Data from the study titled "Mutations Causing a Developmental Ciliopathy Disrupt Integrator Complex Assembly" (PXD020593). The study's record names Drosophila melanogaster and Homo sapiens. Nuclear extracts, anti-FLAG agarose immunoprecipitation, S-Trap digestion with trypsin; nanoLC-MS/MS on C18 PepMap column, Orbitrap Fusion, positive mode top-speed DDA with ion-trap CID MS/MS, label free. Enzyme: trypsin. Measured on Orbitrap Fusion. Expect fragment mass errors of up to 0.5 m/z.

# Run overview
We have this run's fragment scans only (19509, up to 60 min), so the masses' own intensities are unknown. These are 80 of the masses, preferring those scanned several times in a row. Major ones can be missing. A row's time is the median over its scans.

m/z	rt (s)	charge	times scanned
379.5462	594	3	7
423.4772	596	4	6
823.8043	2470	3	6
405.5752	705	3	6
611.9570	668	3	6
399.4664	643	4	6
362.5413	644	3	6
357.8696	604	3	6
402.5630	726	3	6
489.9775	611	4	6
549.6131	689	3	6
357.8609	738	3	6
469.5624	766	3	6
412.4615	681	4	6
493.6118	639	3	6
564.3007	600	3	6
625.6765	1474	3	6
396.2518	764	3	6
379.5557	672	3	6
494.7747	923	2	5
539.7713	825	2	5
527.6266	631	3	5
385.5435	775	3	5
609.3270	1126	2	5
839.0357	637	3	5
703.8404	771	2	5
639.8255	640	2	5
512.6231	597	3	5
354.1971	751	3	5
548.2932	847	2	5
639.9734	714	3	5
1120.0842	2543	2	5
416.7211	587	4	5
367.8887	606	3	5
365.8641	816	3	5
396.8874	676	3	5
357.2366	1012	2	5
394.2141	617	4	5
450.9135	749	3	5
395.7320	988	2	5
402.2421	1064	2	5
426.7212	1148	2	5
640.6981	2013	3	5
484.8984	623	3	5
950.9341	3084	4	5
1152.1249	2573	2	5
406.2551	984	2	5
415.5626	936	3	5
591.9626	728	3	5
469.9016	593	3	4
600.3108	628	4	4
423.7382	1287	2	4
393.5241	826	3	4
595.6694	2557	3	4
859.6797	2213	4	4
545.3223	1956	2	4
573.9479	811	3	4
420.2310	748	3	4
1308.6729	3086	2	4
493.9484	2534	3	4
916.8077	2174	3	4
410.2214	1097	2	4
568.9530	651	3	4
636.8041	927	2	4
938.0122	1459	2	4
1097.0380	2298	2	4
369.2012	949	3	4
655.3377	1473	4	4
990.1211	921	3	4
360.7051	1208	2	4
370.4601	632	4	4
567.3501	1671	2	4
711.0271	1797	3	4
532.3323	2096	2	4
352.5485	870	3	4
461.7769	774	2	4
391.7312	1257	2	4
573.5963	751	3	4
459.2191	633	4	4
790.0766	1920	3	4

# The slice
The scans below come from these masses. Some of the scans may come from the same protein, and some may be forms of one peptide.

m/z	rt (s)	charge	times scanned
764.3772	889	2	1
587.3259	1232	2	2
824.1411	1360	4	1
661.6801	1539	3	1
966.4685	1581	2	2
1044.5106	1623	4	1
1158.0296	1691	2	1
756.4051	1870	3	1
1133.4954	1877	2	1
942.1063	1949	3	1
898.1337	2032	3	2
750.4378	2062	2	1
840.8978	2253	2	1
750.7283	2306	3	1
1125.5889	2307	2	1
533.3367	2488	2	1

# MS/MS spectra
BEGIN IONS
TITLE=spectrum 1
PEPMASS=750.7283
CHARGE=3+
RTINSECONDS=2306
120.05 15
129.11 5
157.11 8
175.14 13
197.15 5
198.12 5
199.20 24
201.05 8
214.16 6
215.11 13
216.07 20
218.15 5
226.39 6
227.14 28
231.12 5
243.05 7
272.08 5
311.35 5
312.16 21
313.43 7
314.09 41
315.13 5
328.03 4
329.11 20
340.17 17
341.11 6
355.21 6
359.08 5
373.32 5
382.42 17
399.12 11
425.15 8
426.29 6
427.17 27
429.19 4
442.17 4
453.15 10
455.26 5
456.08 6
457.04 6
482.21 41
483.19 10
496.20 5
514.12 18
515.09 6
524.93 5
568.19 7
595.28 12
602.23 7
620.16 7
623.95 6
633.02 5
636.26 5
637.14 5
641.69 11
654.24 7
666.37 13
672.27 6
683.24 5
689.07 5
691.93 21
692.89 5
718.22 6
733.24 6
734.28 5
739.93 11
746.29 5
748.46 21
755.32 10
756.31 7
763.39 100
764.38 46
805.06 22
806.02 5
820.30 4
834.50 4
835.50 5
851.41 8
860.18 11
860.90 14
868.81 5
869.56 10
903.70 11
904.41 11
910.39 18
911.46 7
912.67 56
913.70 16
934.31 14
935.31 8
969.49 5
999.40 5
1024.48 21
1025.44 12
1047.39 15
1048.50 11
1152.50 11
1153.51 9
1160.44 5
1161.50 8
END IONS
Ions assigned: {"y1": 175.14, "y2": 312.16, "y3": 425.15, "y4": 482.21, "y5": 595.28, "y6": 666.37, "y7": 763.39, "y7(2+)": 382.42, "y8": 910.39, "y9": 1024.48, "y10": 1152.50, "y11(2+)": 641.69, "y12(2+)": 691.93, "y13(2+)": 748.46, "y14(2+)": 805.06, "y16(2+)": 912.67, "b2": 243.05, "b3": 314.09, "b4": 427.17, "b5": 514.12, "b7": 755.32, "b9": 969.49, "b5-H2O": 496.20, "b8-NH3": 851.41, "a2": 215.11, "a4": 399.12, "imm(F)": 120.05, "y4 M+1": 483.19, "b5 M+1": 515.09, "y7 M+1": 764.38, "y8 M+1": 911.46, "y9 M+1": 1025.44, "y10 M+1": 1153.51}
Candidates:
1. C[Pyro-carbamidomethyl]VALSQLLTEQNFPAIGIHR, probability 75%
Source protein: ATP-dependent RNA helicase WM6 (Hel25E, Q27268, Drosophila melanogaster), if the peptide is right

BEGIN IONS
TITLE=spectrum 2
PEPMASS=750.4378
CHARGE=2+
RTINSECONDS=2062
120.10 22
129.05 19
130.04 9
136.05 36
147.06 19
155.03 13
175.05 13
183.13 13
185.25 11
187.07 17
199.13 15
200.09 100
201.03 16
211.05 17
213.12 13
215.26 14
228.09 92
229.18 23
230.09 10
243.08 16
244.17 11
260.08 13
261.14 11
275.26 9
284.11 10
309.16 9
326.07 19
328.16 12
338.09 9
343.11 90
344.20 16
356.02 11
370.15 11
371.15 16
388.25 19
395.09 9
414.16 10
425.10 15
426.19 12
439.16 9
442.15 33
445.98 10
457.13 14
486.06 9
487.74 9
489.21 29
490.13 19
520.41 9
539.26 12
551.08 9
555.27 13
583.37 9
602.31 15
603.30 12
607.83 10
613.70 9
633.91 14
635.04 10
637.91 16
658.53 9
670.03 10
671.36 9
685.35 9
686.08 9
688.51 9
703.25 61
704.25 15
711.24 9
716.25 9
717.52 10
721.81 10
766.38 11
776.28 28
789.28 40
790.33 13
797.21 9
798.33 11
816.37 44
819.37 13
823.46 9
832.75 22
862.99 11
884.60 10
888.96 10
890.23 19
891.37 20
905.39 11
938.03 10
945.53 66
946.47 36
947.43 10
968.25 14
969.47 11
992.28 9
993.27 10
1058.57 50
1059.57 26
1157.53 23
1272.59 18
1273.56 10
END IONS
Ions assigned: {"y1": 147.06, "y2": 260.08, "y3": 388.25, "y4": 489.21, "y5": 602.31, "y6": 703.25, "y7": 816.37, "y8": 945.53, "y9": 1058.57, "y10": 1157.53, "y11": 1272.59, "b2": 228.09, "b3": 343.11, "b4": 442.15, "b5": 555.27, "y1-H2O": 129.05, "y2-NH3": 243.08, "y3-H2O": 370.15, "y3-NH3": 371.15, "y6-H2O": 685.35, "b2-NH3": 211.05, "b3-NH3": 326.07, "b4-NH3": 425.10, "a2": 200.09, "a4": 414.16, "y6 M+1": 704.25, "y8 M+1": 946.47, "y9 M+1": 1059.57, "y11 M+1": 1273.56}
Candidates:
1. NLDVLEITLTQLK, probability 99%
Source protein: LD21615p (Dmel\CG2875, Q9W4R1, Drosophila melanogaster)

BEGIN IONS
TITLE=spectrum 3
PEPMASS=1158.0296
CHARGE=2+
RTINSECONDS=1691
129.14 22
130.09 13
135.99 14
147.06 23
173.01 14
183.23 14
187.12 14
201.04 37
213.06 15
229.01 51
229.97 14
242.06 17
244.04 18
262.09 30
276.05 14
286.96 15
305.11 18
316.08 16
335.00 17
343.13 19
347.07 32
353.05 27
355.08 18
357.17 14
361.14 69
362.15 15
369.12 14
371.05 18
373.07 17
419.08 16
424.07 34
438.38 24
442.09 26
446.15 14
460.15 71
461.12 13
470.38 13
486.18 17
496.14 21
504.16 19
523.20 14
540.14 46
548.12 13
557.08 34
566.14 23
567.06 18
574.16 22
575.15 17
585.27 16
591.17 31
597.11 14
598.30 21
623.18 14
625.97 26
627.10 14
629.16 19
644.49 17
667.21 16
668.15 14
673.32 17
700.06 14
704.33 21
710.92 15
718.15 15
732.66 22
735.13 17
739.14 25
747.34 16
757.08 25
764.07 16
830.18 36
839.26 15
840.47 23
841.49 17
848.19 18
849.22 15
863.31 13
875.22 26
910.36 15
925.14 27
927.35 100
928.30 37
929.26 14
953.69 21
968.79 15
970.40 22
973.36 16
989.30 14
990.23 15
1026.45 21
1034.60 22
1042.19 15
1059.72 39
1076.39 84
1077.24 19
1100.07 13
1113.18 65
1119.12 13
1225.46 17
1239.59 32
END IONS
Ions assigned: {"y1": 147.06, "y2": 262.09, "y3": 361.14, "y5": 591.17, "y6": 704.33, "y8": 875.22, "y9": 989.30, "y11": 1239.59, "b2": 187.12, "b7": 735.13, "b8": 848.19, "y1-H2O": 129.14, "y2-H2O": 244.04, "y3-H2O": 343.13, "b4-H2O": 371.05, "b5-H2O": 442.09, "b6-H2O": 557.08, "b8-H2O": 830.18, "b5 or y4": 460.15, "y10 or b10": 1076.39, "imm(Y)": 135.99, "y3 M+1": 362.15}
Candidates:
1. EGTTADC[Carbamidomethyl]IIDYSNGNIMVVDK, probability 99%
Source protein: Eukaryotic translation initiation factor 4G1, isoform A (eIF4G1, O61380, Drosophila melanogaster)

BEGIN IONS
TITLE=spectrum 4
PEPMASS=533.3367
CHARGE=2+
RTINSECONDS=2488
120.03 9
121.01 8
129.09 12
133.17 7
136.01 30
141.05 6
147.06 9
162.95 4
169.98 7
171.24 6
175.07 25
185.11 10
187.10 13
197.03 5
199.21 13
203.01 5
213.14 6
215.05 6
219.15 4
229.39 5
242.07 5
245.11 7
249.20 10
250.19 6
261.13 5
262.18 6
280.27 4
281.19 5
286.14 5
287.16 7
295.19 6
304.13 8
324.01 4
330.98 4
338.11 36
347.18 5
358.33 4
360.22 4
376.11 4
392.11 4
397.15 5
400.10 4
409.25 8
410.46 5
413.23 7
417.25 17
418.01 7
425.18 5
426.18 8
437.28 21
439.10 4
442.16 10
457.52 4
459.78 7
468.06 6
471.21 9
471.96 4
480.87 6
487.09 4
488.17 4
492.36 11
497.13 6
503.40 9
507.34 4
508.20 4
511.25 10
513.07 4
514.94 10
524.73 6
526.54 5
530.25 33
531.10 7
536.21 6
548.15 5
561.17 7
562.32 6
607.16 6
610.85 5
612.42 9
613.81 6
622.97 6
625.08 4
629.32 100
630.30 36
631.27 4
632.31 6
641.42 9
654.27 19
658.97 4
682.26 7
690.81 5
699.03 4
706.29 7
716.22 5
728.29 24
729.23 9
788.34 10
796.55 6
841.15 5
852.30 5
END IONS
Ions assigned: {"y1": 175.07, "y2": 304.13, "y3": 417.25, "y4": 530.25, "y5": 629.32, "y6": 728.29, "b3": 338.11, "b4": 437.28, "b5": 536.21, "b6-NH3": 632.31, "a2": 197.03, "y4 M+1": 531.10, "y5 M+1": 630.30, "y6 M+1": 729.23}
Candidates:
1. [Gln->pyro-Glu]-QILVVLLER, probability 99%
Source protein: LD21615p (Dmel\CG2875, Q9W4R1, Drosophila melanogaster)

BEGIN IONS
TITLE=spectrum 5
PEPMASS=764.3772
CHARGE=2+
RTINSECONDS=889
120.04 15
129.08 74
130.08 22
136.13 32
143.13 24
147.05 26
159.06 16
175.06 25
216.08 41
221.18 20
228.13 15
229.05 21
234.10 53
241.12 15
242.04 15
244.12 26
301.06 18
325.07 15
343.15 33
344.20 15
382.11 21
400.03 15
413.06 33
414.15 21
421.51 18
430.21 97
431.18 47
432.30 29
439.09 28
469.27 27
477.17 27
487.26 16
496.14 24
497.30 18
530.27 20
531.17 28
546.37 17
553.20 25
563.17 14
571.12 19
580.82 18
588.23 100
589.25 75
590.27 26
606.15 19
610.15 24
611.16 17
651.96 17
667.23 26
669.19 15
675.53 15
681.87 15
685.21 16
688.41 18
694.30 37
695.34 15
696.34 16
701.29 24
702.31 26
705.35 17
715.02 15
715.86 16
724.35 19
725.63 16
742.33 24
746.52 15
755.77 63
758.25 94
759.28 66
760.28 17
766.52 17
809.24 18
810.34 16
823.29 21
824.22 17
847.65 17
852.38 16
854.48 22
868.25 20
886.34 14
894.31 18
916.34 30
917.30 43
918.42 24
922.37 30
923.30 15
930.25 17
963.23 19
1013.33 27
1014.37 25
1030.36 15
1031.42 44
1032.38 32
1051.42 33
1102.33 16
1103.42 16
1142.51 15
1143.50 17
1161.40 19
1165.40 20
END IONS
Ions assigned: {"y1": 147.05, "y2": 234.10, "y4": 477.17, "y5": 606.15, "y6": 705.35, "y7": 868.25, "b4": 531.17, "b6": 823.29, "b7": 922.37, "b8": 1051.42, "b9": 1165.40, "y1-H2O": 129.08, "y2-H2O": 216.08, "b2-H2O": 244.12, "b3-H2O": 400.03, "precursor-H2O(2+)": 755.77, "imm(Y)": 136.13, "b7 M+1": 923.30}
Candidates:
1. FNRLEYVENESK, probability 99%
Source protein: Eukaryotic translation initiation factor 4G1, isoform A (eIF4G1, O61380, Drosophila melanogaster)

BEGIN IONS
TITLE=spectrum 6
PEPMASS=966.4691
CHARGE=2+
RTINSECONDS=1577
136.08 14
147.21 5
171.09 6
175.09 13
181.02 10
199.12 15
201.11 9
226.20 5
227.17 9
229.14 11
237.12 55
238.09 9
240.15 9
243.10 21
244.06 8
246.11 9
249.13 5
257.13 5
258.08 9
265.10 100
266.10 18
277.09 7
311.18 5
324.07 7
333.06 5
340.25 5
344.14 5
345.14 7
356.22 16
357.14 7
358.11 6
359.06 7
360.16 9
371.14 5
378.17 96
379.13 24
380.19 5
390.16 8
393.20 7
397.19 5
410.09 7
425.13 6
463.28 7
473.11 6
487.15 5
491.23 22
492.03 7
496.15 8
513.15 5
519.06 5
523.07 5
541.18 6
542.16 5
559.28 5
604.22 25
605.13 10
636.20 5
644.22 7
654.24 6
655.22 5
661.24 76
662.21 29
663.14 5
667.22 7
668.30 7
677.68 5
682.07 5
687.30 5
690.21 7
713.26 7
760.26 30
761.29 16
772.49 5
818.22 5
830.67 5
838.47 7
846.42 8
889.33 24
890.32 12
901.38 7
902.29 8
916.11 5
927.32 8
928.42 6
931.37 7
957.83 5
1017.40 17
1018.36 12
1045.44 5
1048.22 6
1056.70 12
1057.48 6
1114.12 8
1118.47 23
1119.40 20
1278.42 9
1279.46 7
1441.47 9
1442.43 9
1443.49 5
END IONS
Ions assigned: {"y1": 175.09, "y2": 246.11, "y3": 393.20, "y5": 604.22, "y6": 661.24, "y7": 760.26, "y8": 889.33, "y9": 1017.40, "y10": 1118.47, "y11": 1278.42, "y12": 1441.47, "b2": 265.10, "b3": 378.17, "b4": 491.23, "b5": 654.24, "y2-NH3": 229.14, "y6-NH3": 644.22, "b3-H2O": 360.16, "b4-H2O": 473.11, "b5-H2O": 636.20, "a2": 237.12, "a4": 463.28, "imm(Y)": 136.08, "b3 M+1": 379.13, "b4 M+1": 492.03, "y5 M+1": 605.13, "y6 M+1": 662.21, "y7 M+1": 761.29, "y8 M+1": 890.32, "y9 M+1": 1018.36, "y10 M+1": 1119.40, "y11 M+1": 1279.46, "y12 M+1": 1442.43}
Candidates:
1. TYLIYC[Carbamidomethyl]TQEVGPNFAR, probability 99%
Source protein: Eukaryotic translation initiation factor 4G1, isoform A (eIF4G1, O61380, Drosophila melanogaster)

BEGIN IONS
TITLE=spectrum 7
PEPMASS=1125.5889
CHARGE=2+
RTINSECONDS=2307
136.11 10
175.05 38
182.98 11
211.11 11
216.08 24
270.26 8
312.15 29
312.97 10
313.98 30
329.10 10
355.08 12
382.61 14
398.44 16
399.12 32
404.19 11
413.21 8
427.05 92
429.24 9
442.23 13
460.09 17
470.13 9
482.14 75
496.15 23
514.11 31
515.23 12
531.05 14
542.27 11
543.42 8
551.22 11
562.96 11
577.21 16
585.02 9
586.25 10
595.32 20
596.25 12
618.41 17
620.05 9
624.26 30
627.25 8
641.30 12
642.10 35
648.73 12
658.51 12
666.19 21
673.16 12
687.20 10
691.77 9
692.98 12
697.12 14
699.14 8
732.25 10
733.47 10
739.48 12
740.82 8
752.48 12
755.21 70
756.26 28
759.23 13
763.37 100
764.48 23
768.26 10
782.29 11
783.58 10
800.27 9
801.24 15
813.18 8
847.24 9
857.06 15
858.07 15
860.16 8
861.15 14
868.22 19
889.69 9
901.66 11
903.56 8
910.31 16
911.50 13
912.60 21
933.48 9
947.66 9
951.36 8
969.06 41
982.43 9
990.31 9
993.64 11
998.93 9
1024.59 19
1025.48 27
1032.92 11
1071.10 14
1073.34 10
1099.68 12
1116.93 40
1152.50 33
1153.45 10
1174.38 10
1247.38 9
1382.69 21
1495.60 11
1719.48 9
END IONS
Ions assigned: {"y1": 175.05, "y2": 312.15, "y4": 482.14, "y5": 595.32, "y6": 666.19, "y7": 763.37, "y8": 910.31, "y9": 1024.59, "y10": 1152.50, "y11(2+)": 641.30, "y12": 1382.69, "y12(2+)": 691.77, "y13": 1495.60, "y16(2+)": 912.60, "y17(2+)": 969.06, "b3": 313.98, "b4": 427.05, "b5": 514.11, "b6": 642.10, "b7": 755.21, "b8": 868.22, "b5-H2O": 496.15, "b6-H2O": 624.26, "b9-H2O": 951.36, "a4": 399.12, "y5-H2O or y10(2+)": 577.21, "precursor-H2O(2+)": 1116.93, "b5 M+1": 515.23, "b7 M+1": 756.26, "y7 M+1": 764.48, "y10 M+1": 1153.45}
Candidates:
1. C[Pyro-carbamidomethyl]VALSQLLTEQNFPAIGIHR, probability 70%
Source protein: ATP-dependent RNA helicase WM6 (Hel25E, Q27268, Drosophila melanogaster), if the peptide is right

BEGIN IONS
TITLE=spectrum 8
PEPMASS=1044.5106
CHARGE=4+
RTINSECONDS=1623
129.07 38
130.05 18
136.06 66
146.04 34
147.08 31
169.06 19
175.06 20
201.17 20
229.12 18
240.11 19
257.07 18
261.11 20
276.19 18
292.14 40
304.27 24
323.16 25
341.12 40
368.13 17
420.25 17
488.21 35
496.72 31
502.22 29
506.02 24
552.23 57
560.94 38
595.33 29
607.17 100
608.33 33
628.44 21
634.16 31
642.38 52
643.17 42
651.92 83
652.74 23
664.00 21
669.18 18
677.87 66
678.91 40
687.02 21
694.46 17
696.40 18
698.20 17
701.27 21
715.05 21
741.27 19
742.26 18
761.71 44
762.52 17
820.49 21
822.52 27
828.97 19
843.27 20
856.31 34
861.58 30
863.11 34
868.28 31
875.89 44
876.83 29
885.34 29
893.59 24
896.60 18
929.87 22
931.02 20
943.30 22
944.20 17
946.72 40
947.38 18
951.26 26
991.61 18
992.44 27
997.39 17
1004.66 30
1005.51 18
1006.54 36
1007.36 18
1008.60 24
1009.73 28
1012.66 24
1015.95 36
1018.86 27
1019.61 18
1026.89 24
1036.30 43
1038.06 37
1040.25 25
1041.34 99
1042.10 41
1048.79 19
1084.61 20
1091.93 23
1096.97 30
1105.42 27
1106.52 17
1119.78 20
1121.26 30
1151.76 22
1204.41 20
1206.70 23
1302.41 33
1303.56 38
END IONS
Ions assigned: {"y1": 175.06, "y2": 276.19, "y5": 607.17, "y5(2+)": 304.27, "y8": 991.61, "y19(2+)": 1204.41, "b2": 257.07, "b9(2+)": 506.02, "b12(2+)": 687.02, "b19(2+)": 1096.97, "b2-NH3": 240.11, "b20-H2O(2+)": 1151.76, "a2": 229.12, "b9-H2O or y16(2+)": 992.44, "precursor-H2O(4+)": 1040.25, "imm(Y)": 136.06, "y5 M+1": 608.33}
Candidates:
1. QQTFPASHLQYAPAPMPYYQYQYVPTLQQQPPHTR, probability 90%
Source protein: Eukaryotic translation initiation factor 4G1, isoform A (eIF4G1, O61380, Drosophila melanogaster)

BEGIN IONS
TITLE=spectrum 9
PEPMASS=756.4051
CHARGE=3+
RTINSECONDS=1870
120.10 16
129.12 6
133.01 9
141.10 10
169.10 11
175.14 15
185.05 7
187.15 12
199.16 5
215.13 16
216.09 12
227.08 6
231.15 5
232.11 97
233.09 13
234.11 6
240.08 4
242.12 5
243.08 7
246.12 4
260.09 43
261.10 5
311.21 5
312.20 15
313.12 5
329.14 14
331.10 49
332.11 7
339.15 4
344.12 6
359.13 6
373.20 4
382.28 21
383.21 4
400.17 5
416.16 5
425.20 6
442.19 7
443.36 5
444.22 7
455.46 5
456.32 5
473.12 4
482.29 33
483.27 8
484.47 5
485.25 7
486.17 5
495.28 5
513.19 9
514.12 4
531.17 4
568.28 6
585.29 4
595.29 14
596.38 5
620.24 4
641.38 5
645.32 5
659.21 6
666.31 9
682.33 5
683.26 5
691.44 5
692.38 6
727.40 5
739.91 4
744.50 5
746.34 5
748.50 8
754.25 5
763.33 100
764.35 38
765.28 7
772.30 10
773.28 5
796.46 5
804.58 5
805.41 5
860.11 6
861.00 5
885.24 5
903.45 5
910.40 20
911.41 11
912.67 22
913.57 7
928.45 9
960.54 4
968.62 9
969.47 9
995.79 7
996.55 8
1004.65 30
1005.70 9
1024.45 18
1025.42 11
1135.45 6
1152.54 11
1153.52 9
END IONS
Ions assigned: {"y1": 175.14, "y2": 312.20, "y3": 425.20, "y4": 482.29, "y5": 595.29, "y6": 666.31, "y7": 763.33, "y7(2+)": 382.28, "y8": 910.40, "y9": 1024.45, "y10": 1152.54, "y13(2+)": 748.50, "y16(2+)": 912.67, "y18(2+)": 1004.65, "b2": 260.09, "b3": 331.10, "b4": 444.22, "b5": 531.17, "b6": 659.21, "b7": 772.30, "a1": 133.01, "a2": 232.11, "b5-H2O or y9(2+)": 513.19, "imm(F)": 120.10, "y4 M+1": 483.27, "y5 M+1": 596.38, "y7 M+1": 764.35, "b7 M+1": 773.28, "y8 M+1": 911.41, "y9 M+1": 1025.42, "y10 M+1": 1153.52}
Candidates:
1. C[Carbamidomethyl]VALSQLLTEQNFPAIGIHR, probability 99%
Source protein: ATP-dependent RNA helicase WM6 (Hel25E, Q27268, Drosophila melanogaster)

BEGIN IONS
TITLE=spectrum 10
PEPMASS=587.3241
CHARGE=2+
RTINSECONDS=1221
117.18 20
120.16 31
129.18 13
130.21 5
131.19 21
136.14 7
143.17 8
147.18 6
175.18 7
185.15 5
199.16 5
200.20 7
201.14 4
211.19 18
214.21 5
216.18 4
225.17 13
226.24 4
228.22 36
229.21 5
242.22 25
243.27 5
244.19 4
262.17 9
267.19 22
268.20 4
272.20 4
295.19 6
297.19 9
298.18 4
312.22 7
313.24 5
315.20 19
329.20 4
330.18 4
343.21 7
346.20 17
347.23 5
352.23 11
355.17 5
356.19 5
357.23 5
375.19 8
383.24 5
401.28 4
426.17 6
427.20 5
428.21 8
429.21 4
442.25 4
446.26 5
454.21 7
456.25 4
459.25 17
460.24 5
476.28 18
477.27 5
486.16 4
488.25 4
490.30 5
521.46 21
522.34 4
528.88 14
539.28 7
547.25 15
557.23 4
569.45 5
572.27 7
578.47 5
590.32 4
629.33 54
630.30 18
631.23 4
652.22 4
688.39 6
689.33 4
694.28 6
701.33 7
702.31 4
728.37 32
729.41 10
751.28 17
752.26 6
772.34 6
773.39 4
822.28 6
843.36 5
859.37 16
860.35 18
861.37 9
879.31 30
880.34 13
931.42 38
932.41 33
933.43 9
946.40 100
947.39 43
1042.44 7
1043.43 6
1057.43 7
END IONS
Ions assigned: {"y1": 175.18, "y3": 346.20, "y4": 459.25, "y5": 572.27, "y6": 629.33, "y7": 728.37, "y8": 859.37, "y9": 946.40, "b2": 228.22, "b3": 315.20, "b4": 446.26, "y2-NH3": 272.20, "y3-NH3": 329.20, "y4-NH3": 442.25, "y10-H2O(2+)": 528.88, "b2-NH3": 211.19, "b3-H2O": 297.19, "b4-H2O": 428.21, "a2": 200.20, "y4 M+1": 460.24, "y6 M+1": 630.30, "y7 M+1": 729.41, "y9 M+1": 947.39}
Candidates:
1. VQSMVGIIGNR, probability 99%
Source protein: Eukaryotic translation initiation factor 4G1, isoform A (eIF4G1, O61380, Drosophila melanogaster)

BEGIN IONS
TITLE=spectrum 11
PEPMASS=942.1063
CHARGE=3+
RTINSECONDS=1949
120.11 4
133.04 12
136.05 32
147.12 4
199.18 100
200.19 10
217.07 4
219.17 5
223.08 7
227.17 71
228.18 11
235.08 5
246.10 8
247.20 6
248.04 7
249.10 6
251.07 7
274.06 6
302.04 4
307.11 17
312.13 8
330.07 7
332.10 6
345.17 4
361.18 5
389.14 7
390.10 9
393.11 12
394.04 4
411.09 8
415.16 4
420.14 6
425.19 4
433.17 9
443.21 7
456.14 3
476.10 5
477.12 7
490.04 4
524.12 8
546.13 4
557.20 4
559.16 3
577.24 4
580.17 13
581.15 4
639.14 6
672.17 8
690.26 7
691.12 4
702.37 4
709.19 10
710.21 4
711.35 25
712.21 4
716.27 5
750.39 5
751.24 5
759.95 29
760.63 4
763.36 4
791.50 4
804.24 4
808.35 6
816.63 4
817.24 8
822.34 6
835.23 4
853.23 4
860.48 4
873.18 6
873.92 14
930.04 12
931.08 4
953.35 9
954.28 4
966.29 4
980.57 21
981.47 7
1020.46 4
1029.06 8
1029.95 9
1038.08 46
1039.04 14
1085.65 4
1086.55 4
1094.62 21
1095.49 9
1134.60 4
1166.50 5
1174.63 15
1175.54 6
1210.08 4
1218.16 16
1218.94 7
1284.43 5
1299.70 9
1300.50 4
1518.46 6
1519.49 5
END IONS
Ions assigned: {"y1": 147.12, "y2": 307.11, "y3": 420.14, "y4": 580.17, "y5": 709.19, "y6": 822.34, "y7": 953.35, "y10": 1284.43, "y11(2+)": 711.35, "y12(2+)": 759.95, "y13(2+)": 817.24, "y15(2+)": 930.04, "y16(2+)": 980.57, "y17(2+)": 1038.08, "y18(2+)": 1094.62, "y20(2+)": 1218.16, "y21(2+)": 1299.70, "b2": 227.17, "b3": 390.10, "b6": 750.39, "b7(2+)": 433.17, "b8": 966.29, "y17-H2O(2+)": 1029.06, "a2": 199.18, "y19(2+) or b10-H2O": 1174.63, "imm(Y)": 136.05, "y4 M+1": 581.15, "y5 M+1": 710.21, "y7 M+1": 954.28}
Candidates:
1. IIYSC[Carbamidomethyl]IDTLLNPHSEDMLEC[Carbamidomethyl]LC[Carbamidomethyl]K, probability 99%
Source protein: Eukaryotic translation initiation factor 4G1, isoform A (eIF4G1, O61380, Drosophila melanogaster)

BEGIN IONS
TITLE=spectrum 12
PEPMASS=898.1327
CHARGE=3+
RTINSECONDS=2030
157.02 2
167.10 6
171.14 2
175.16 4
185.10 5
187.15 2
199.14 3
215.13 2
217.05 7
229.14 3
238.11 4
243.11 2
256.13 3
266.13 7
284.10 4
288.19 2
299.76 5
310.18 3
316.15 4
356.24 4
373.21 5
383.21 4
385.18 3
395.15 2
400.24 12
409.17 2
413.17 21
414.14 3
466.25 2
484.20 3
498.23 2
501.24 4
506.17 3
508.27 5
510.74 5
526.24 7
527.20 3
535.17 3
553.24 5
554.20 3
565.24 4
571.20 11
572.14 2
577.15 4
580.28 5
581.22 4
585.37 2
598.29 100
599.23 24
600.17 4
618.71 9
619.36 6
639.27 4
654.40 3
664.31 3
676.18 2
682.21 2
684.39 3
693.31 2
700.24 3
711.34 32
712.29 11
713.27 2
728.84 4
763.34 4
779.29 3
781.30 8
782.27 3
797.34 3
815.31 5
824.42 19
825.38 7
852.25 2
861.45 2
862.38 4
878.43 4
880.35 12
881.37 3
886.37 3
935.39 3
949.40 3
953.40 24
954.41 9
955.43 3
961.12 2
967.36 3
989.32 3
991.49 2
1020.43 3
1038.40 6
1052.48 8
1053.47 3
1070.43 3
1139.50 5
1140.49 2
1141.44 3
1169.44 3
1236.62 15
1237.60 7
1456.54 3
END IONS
Ions assigned: {"y1": 175.16, "y3": 400.24, "y4": 501.24, "y5": 598.29, "y6": 711.34, "y7": 824.42, "y7(2+)": 413.17, "y8": 953.40, "y10": 1139.50, "y11": 1236.62, "y11(2+)": 618.71, "b2": 217.05, "b3": 316.15, "b4": 373.21, "b6": 571.20, "b8": 781.30, "b9": 880.35, "b10": 967.36, "b11": 1038.40, "b12": 1169.44, "b15": 1456.54, "y1-H2O": 157.02, "y5-H2O": 580.28, "b6-H2O": 553.24, "b8-H2O": 763.34, "b9-H2O": 862.38, "b10-H2O": 949.40, "b11-H2O": 1020.43, "b6 M+1": 572.14, "y5 M+1": 599.23, "y6 M+1": 712.29, "b8 M+1": 782.27, "y7 M+1": 825.38, "b9 M+1": 881.37, "y8 M+1": 954.41, "y10 M+1": 1140.49, "y11 M+1": 1237.60}
Candidates:
1. TDVGPTPIVSAMTDAPSVEILPTPQR, probability 99%
Source protein: Eukaryotic translation initiation factor 4G1, isoform A (eIF4G1, O61380, Drosophila melanogaster)

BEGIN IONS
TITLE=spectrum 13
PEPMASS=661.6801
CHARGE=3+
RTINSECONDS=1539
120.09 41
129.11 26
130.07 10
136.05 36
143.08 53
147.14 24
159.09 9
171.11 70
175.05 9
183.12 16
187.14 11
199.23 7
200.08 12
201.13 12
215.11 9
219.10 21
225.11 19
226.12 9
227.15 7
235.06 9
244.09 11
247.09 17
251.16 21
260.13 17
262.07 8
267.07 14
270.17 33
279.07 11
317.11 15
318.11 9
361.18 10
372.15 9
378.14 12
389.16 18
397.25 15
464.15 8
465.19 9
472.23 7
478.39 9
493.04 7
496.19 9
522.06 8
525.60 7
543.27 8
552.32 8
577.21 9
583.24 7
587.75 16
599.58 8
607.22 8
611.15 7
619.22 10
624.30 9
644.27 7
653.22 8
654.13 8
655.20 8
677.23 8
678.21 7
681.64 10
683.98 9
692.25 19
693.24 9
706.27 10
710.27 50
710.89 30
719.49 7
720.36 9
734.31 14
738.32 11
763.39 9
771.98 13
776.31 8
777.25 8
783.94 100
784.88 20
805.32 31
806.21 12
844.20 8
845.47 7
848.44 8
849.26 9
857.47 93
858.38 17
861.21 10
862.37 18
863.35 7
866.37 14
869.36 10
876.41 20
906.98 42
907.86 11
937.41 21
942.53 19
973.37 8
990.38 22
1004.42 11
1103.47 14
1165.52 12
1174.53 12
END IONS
Ions assigned: {"y1": 147.14, "y2": 260.13, "y3": 361.18, "y5": 619.22, "y6": 734.31, "y8": 990.38, "y10": 1174.53, "y10(2+)": 587.75, "y13(2+)": 710.27, "y14(2+)": 783.94, "y15(2+)": 857.47, "y16(2+)": 906.98, "y17(2+)": 942.53, "b2": 171.11, "b3": 270.17, "y1-H2O": 129.11, "y4-H2O": 472.23, "y7-NH3": 845.47, "y8-NH3": 973.37, "y11-H2O(2+)": 644.27, "a2": 143.08, "imm(F)": 120.09}
Candidates:
1. VAVFFGGMAIQKDEETLK, probability 99%
Source protein: ATP-dependent RNA helicase WM6 (Hel25E, Q27268, Drosophila melanogaster)

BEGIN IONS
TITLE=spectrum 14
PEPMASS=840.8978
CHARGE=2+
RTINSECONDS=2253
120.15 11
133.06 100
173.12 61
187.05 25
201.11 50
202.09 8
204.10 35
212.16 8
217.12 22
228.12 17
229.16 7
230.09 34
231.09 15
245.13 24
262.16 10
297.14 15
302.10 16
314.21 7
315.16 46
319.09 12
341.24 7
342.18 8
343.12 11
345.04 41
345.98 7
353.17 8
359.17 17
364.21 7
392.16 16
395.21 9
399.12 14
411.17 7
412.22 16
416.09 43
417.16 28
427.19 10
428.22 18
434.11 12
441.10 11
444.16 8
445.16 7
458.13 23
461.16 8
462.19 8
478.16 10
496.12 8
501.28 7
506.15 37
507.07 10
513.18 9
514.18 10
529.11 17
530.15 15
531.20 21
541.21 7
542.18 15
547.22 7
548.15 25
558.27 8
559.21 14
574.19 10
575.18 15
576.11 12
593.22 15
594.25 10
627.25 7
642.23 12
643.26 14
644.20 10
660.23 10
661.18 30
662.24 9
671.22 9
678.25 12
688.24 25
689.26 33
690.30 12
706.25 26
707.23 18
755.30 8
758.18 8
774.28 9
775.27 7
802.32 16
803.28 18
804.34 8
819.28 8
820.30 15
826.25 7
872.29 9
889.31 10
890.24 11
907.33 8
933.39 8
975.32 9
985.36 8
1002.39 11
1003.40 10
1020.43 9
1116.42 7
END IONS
Ions assigned: {"y1": 133.06, "y2": 204.10, "y3": 319.09, "y4": 434.11, "y5": 548.15, "y6": 661.18, "y7": 774.28, "y9": 975.32, "b2": 201.11, "b3": 315.16, "b4": 412.22, "b5": 559.21, "b6": 706.25, "b7": 820.30, "b8": 907.33, "b9": 1020.43, "y2-NH3": 187.05, "y3-NH3": 302.10, "y4-H2O": 416.09, "y6-H2O": 643.26, "b3-H2O": 297.14, "b4-NH3": 395.21, "b5-H2O": 541.21, "b5-NH3": 542.18, "b6-H2O": 688.24, "b6-NH3": 689.26, "b7-H2O": 802.32, "b8-H2O": 889.31, "b9-H2O": 1002.39, "a2": 173.12, "a6": 678.25, "y5-NH3 or a5": 531.20, "imm(F)": 120.15, "y6 M+1": 662.24, "b6-NH3 M+1": 690.30}
Candidates:
1. SLNPFFNSLLNDDAN, probability 99%
Source protein: Eukaryotic translation initiation factor 4G1, isoform A (eIF4G1, O61380, Drosophila melanogaster)

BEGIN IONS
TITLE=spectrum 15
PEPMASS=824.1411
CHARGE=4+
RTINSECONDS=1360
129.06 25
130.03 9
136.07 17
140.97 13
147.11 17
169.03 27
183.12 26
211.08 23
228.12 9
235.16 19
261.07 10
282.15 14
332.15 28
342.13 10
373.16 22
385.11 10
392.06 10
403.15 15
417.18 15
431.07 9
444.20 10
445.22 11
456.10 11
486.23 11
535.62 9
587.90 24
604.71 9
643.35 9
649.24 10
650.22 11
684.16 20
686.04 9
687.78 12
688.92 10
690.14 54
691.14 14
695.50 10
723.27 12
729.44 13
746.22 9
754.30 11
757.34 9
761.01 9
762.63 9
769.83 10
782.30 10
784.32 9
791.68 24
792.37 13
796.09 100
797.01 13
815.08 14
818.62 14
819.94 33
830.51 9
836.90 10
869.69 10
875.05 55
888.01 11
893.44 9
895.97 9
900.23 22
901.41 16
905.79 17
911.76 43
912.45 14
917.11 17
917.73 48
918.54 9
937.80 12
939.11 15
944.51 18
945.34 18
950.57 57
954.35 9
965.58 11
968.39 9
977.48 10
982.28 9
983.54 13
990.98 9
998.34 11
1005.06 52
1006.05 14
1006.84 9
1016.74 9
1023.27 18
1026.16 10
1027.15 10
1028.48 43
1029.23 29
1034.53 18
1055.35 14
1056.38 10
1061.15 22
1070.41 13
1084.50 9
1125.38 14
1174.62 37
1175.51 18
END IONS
Ions assigned: {"y1": 147.11, "y3": 392.06, "y5": 649.24, "y7": 900.23, "y9": 1070.41, "y15(2+)": 888.01, "y17(2+)": 1034.53, "y17(3+)": 690.14, "y21(3+)": 875.05, "y22(3+)": 917.73, "y23(3+)": 950.57, "y25(3+)": 1028.48, "b2": 211.08, "b3": 282.15, "b4": 445.22, "a2": 183.12, "b16(2+) or y24(3+)": 1005.06, "precursor-H2O(4+)": 819.94, "imm(Y)": 136.07, "y7 M+1": 901.41}
Candidates:
1. LPAYVQFYEDHREFVNSQGLNHEQNMK, probability 99%
Source protein: Eukaryotic translation initiation factor 3 subunit M (eIF3m, Q7JVI3, Drosophila melanogaster)

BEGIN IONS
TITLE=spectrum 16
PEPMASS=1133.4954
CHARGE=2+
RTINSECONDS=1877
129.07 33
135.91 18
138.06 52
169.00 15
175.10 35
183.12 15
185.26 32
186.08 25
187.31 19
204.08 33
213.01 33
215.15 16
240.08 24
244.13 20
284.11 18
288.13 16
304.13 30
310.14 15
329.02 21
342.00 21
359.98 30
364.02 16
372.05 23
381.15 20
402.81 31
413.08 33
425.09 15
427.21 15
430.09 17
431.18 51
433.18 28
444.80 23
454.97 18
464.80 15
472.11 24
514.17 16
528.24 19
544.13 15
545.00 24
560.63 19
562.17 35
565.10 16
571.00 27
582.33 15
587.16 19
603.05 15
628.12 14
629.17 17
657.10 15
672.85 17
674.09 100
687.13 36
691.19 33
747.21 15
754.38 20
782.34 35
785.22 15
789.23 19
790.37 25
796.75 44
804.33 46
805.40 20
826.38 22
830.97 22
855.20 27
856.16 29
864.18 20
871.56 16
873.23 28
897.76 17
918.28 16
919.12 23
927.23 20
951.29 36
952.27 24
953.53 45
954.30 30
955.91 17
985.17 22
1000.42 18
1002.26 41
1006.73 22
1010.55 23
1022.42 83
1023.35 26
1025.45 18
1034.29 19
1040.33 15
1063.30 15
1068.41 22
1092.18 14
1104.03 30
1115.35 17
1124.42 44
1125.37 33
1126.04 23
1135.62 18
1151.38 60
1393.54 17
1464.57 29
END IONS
Ions assigned: {"y1": 175.10, "y2": 304.13, "y3": 433.18, "y4": 562.17, "y5": 691.19, "y6": 804.33, "y7": 951.29, "y8": 1022.42, "y9": 1151.38, "y11": 1393.54, "y12": 1464.57, "y13(2+)": 796.75, "b3": 359.98, "b4": 431.18, "b5": 545.00, "b6": 674.09, "b8": 873.23, "b9": 1002.26, "b10": 1115.35, "y4-H2O": 544.13, "b3-H2O": 342.00, "b4-H2O": 413.08, "b6-NH3": 657.10, "b7-NH3": 785.22, "b8-H2O": 855.20, "b8-NH3": 856.16, "precursor-H2O(2+)": 1124.42, "y6 M+1": 805.40, "y7 M+1": 952.27, "y8 M+1": 1023.35}
Candidates:
1. C[Pyro-carbamidomethyl]TDANEKAELEAFLEEEER, probability 70%
Source protein: Eukaryotic translation initiation factor 4G1, isoform A (eIF4G1, O61380, Drosophila melanogaster), if the peptide is right

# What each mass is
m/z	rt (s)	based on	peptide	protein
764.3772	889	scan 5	FNRLEYVENESK	eIF4G1
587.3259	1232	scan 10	VQSMVGIIGNR	eIF4G1
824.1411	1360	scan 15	LPAYVQFYEDHREFVNSQGLNHEQNMK	eIF3m
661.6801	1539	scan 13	VAVFFGGMAIQKDEETLK	Hel25E
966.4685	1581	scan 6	TYLIYC[Carbamidomethyl]TQEVGPNFAR	eIF4G1
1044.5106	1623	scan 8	QQTFPASHLQYAPAPMPYYQYQYVPTLQQQPPHTR	eIF4G1
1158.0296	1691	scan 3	EGTTADC[Carbamidomethyl]IIDYSNGNIMVVDK	eIF4G1
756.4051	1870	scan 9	C[Carbamidomethyl]VALSQLLTEQNFPAIGIHR	Hel25E
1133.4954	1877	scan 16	C[Pyro-carbamidomethyl]TDANEKAELEAFLEEEER (uncertain)	eIF4G1, if the peptide is right
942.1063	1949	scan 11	IIYSC[Carbamidomethyl]IDTLLNPHSEDMLEC[Carbamidomethyl]LC[Carbamidomethyl]K	eIF4G1
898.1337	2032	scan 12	TDVGPTPIVSAMTDAPSVEILPTPQR	eIF4G1
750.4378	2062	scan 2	NLDVLEITLTQLK	LD21615p (Q9W4R1)
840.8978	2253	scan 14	SLNPFFNSLLNDDAN	eIF4G1
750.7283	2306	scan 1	C[Pyro-carbamidomethyl]VALSQLLTEQNFPAIGIHR (uncertain)	Hel25E, if the peptide is right
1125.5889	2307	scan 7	C[Pyro-carbamidomethyl]VALSQLLTEQNFPAIGIHR (uncertain)	Hel25E, if the peptide is right
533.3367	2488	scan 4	[Gln->pyro-Glu]-QILVVLLER	LD21615p (Q9W4R1)

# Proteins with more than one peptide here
- Scans 2 and 4: 2 peptides of LD21615p (Dmel\CG2875, Q9W4R1, Drosophila melanogaster). These scans cover residues 163-175 and 252-260 of its 497 residues.
- Scans 3, 5, 6, 8, 10, 11, 12 and 14: 8 peptides of Eukaryotic translation initiation factor 4G1, isoform A (eIF4G1, O61380, Drosophila melanogaster). These scans cover residues 95-129, 311-336, 666-676, 913-935, 1448-1463, 1488-1499, 1526-1546 and 1652-1666 of its 1666 residues. Scan 16 may belong here too.
- Scans 9 and 13: 2 peptides of ATP-dependent RNA helicase WM6 (Hel25E, Q27268, Drosophila melanogaster). These scans cover residues 142-159 and 297-316 of its 424 residues. Scans 1 and 7 may belong here too.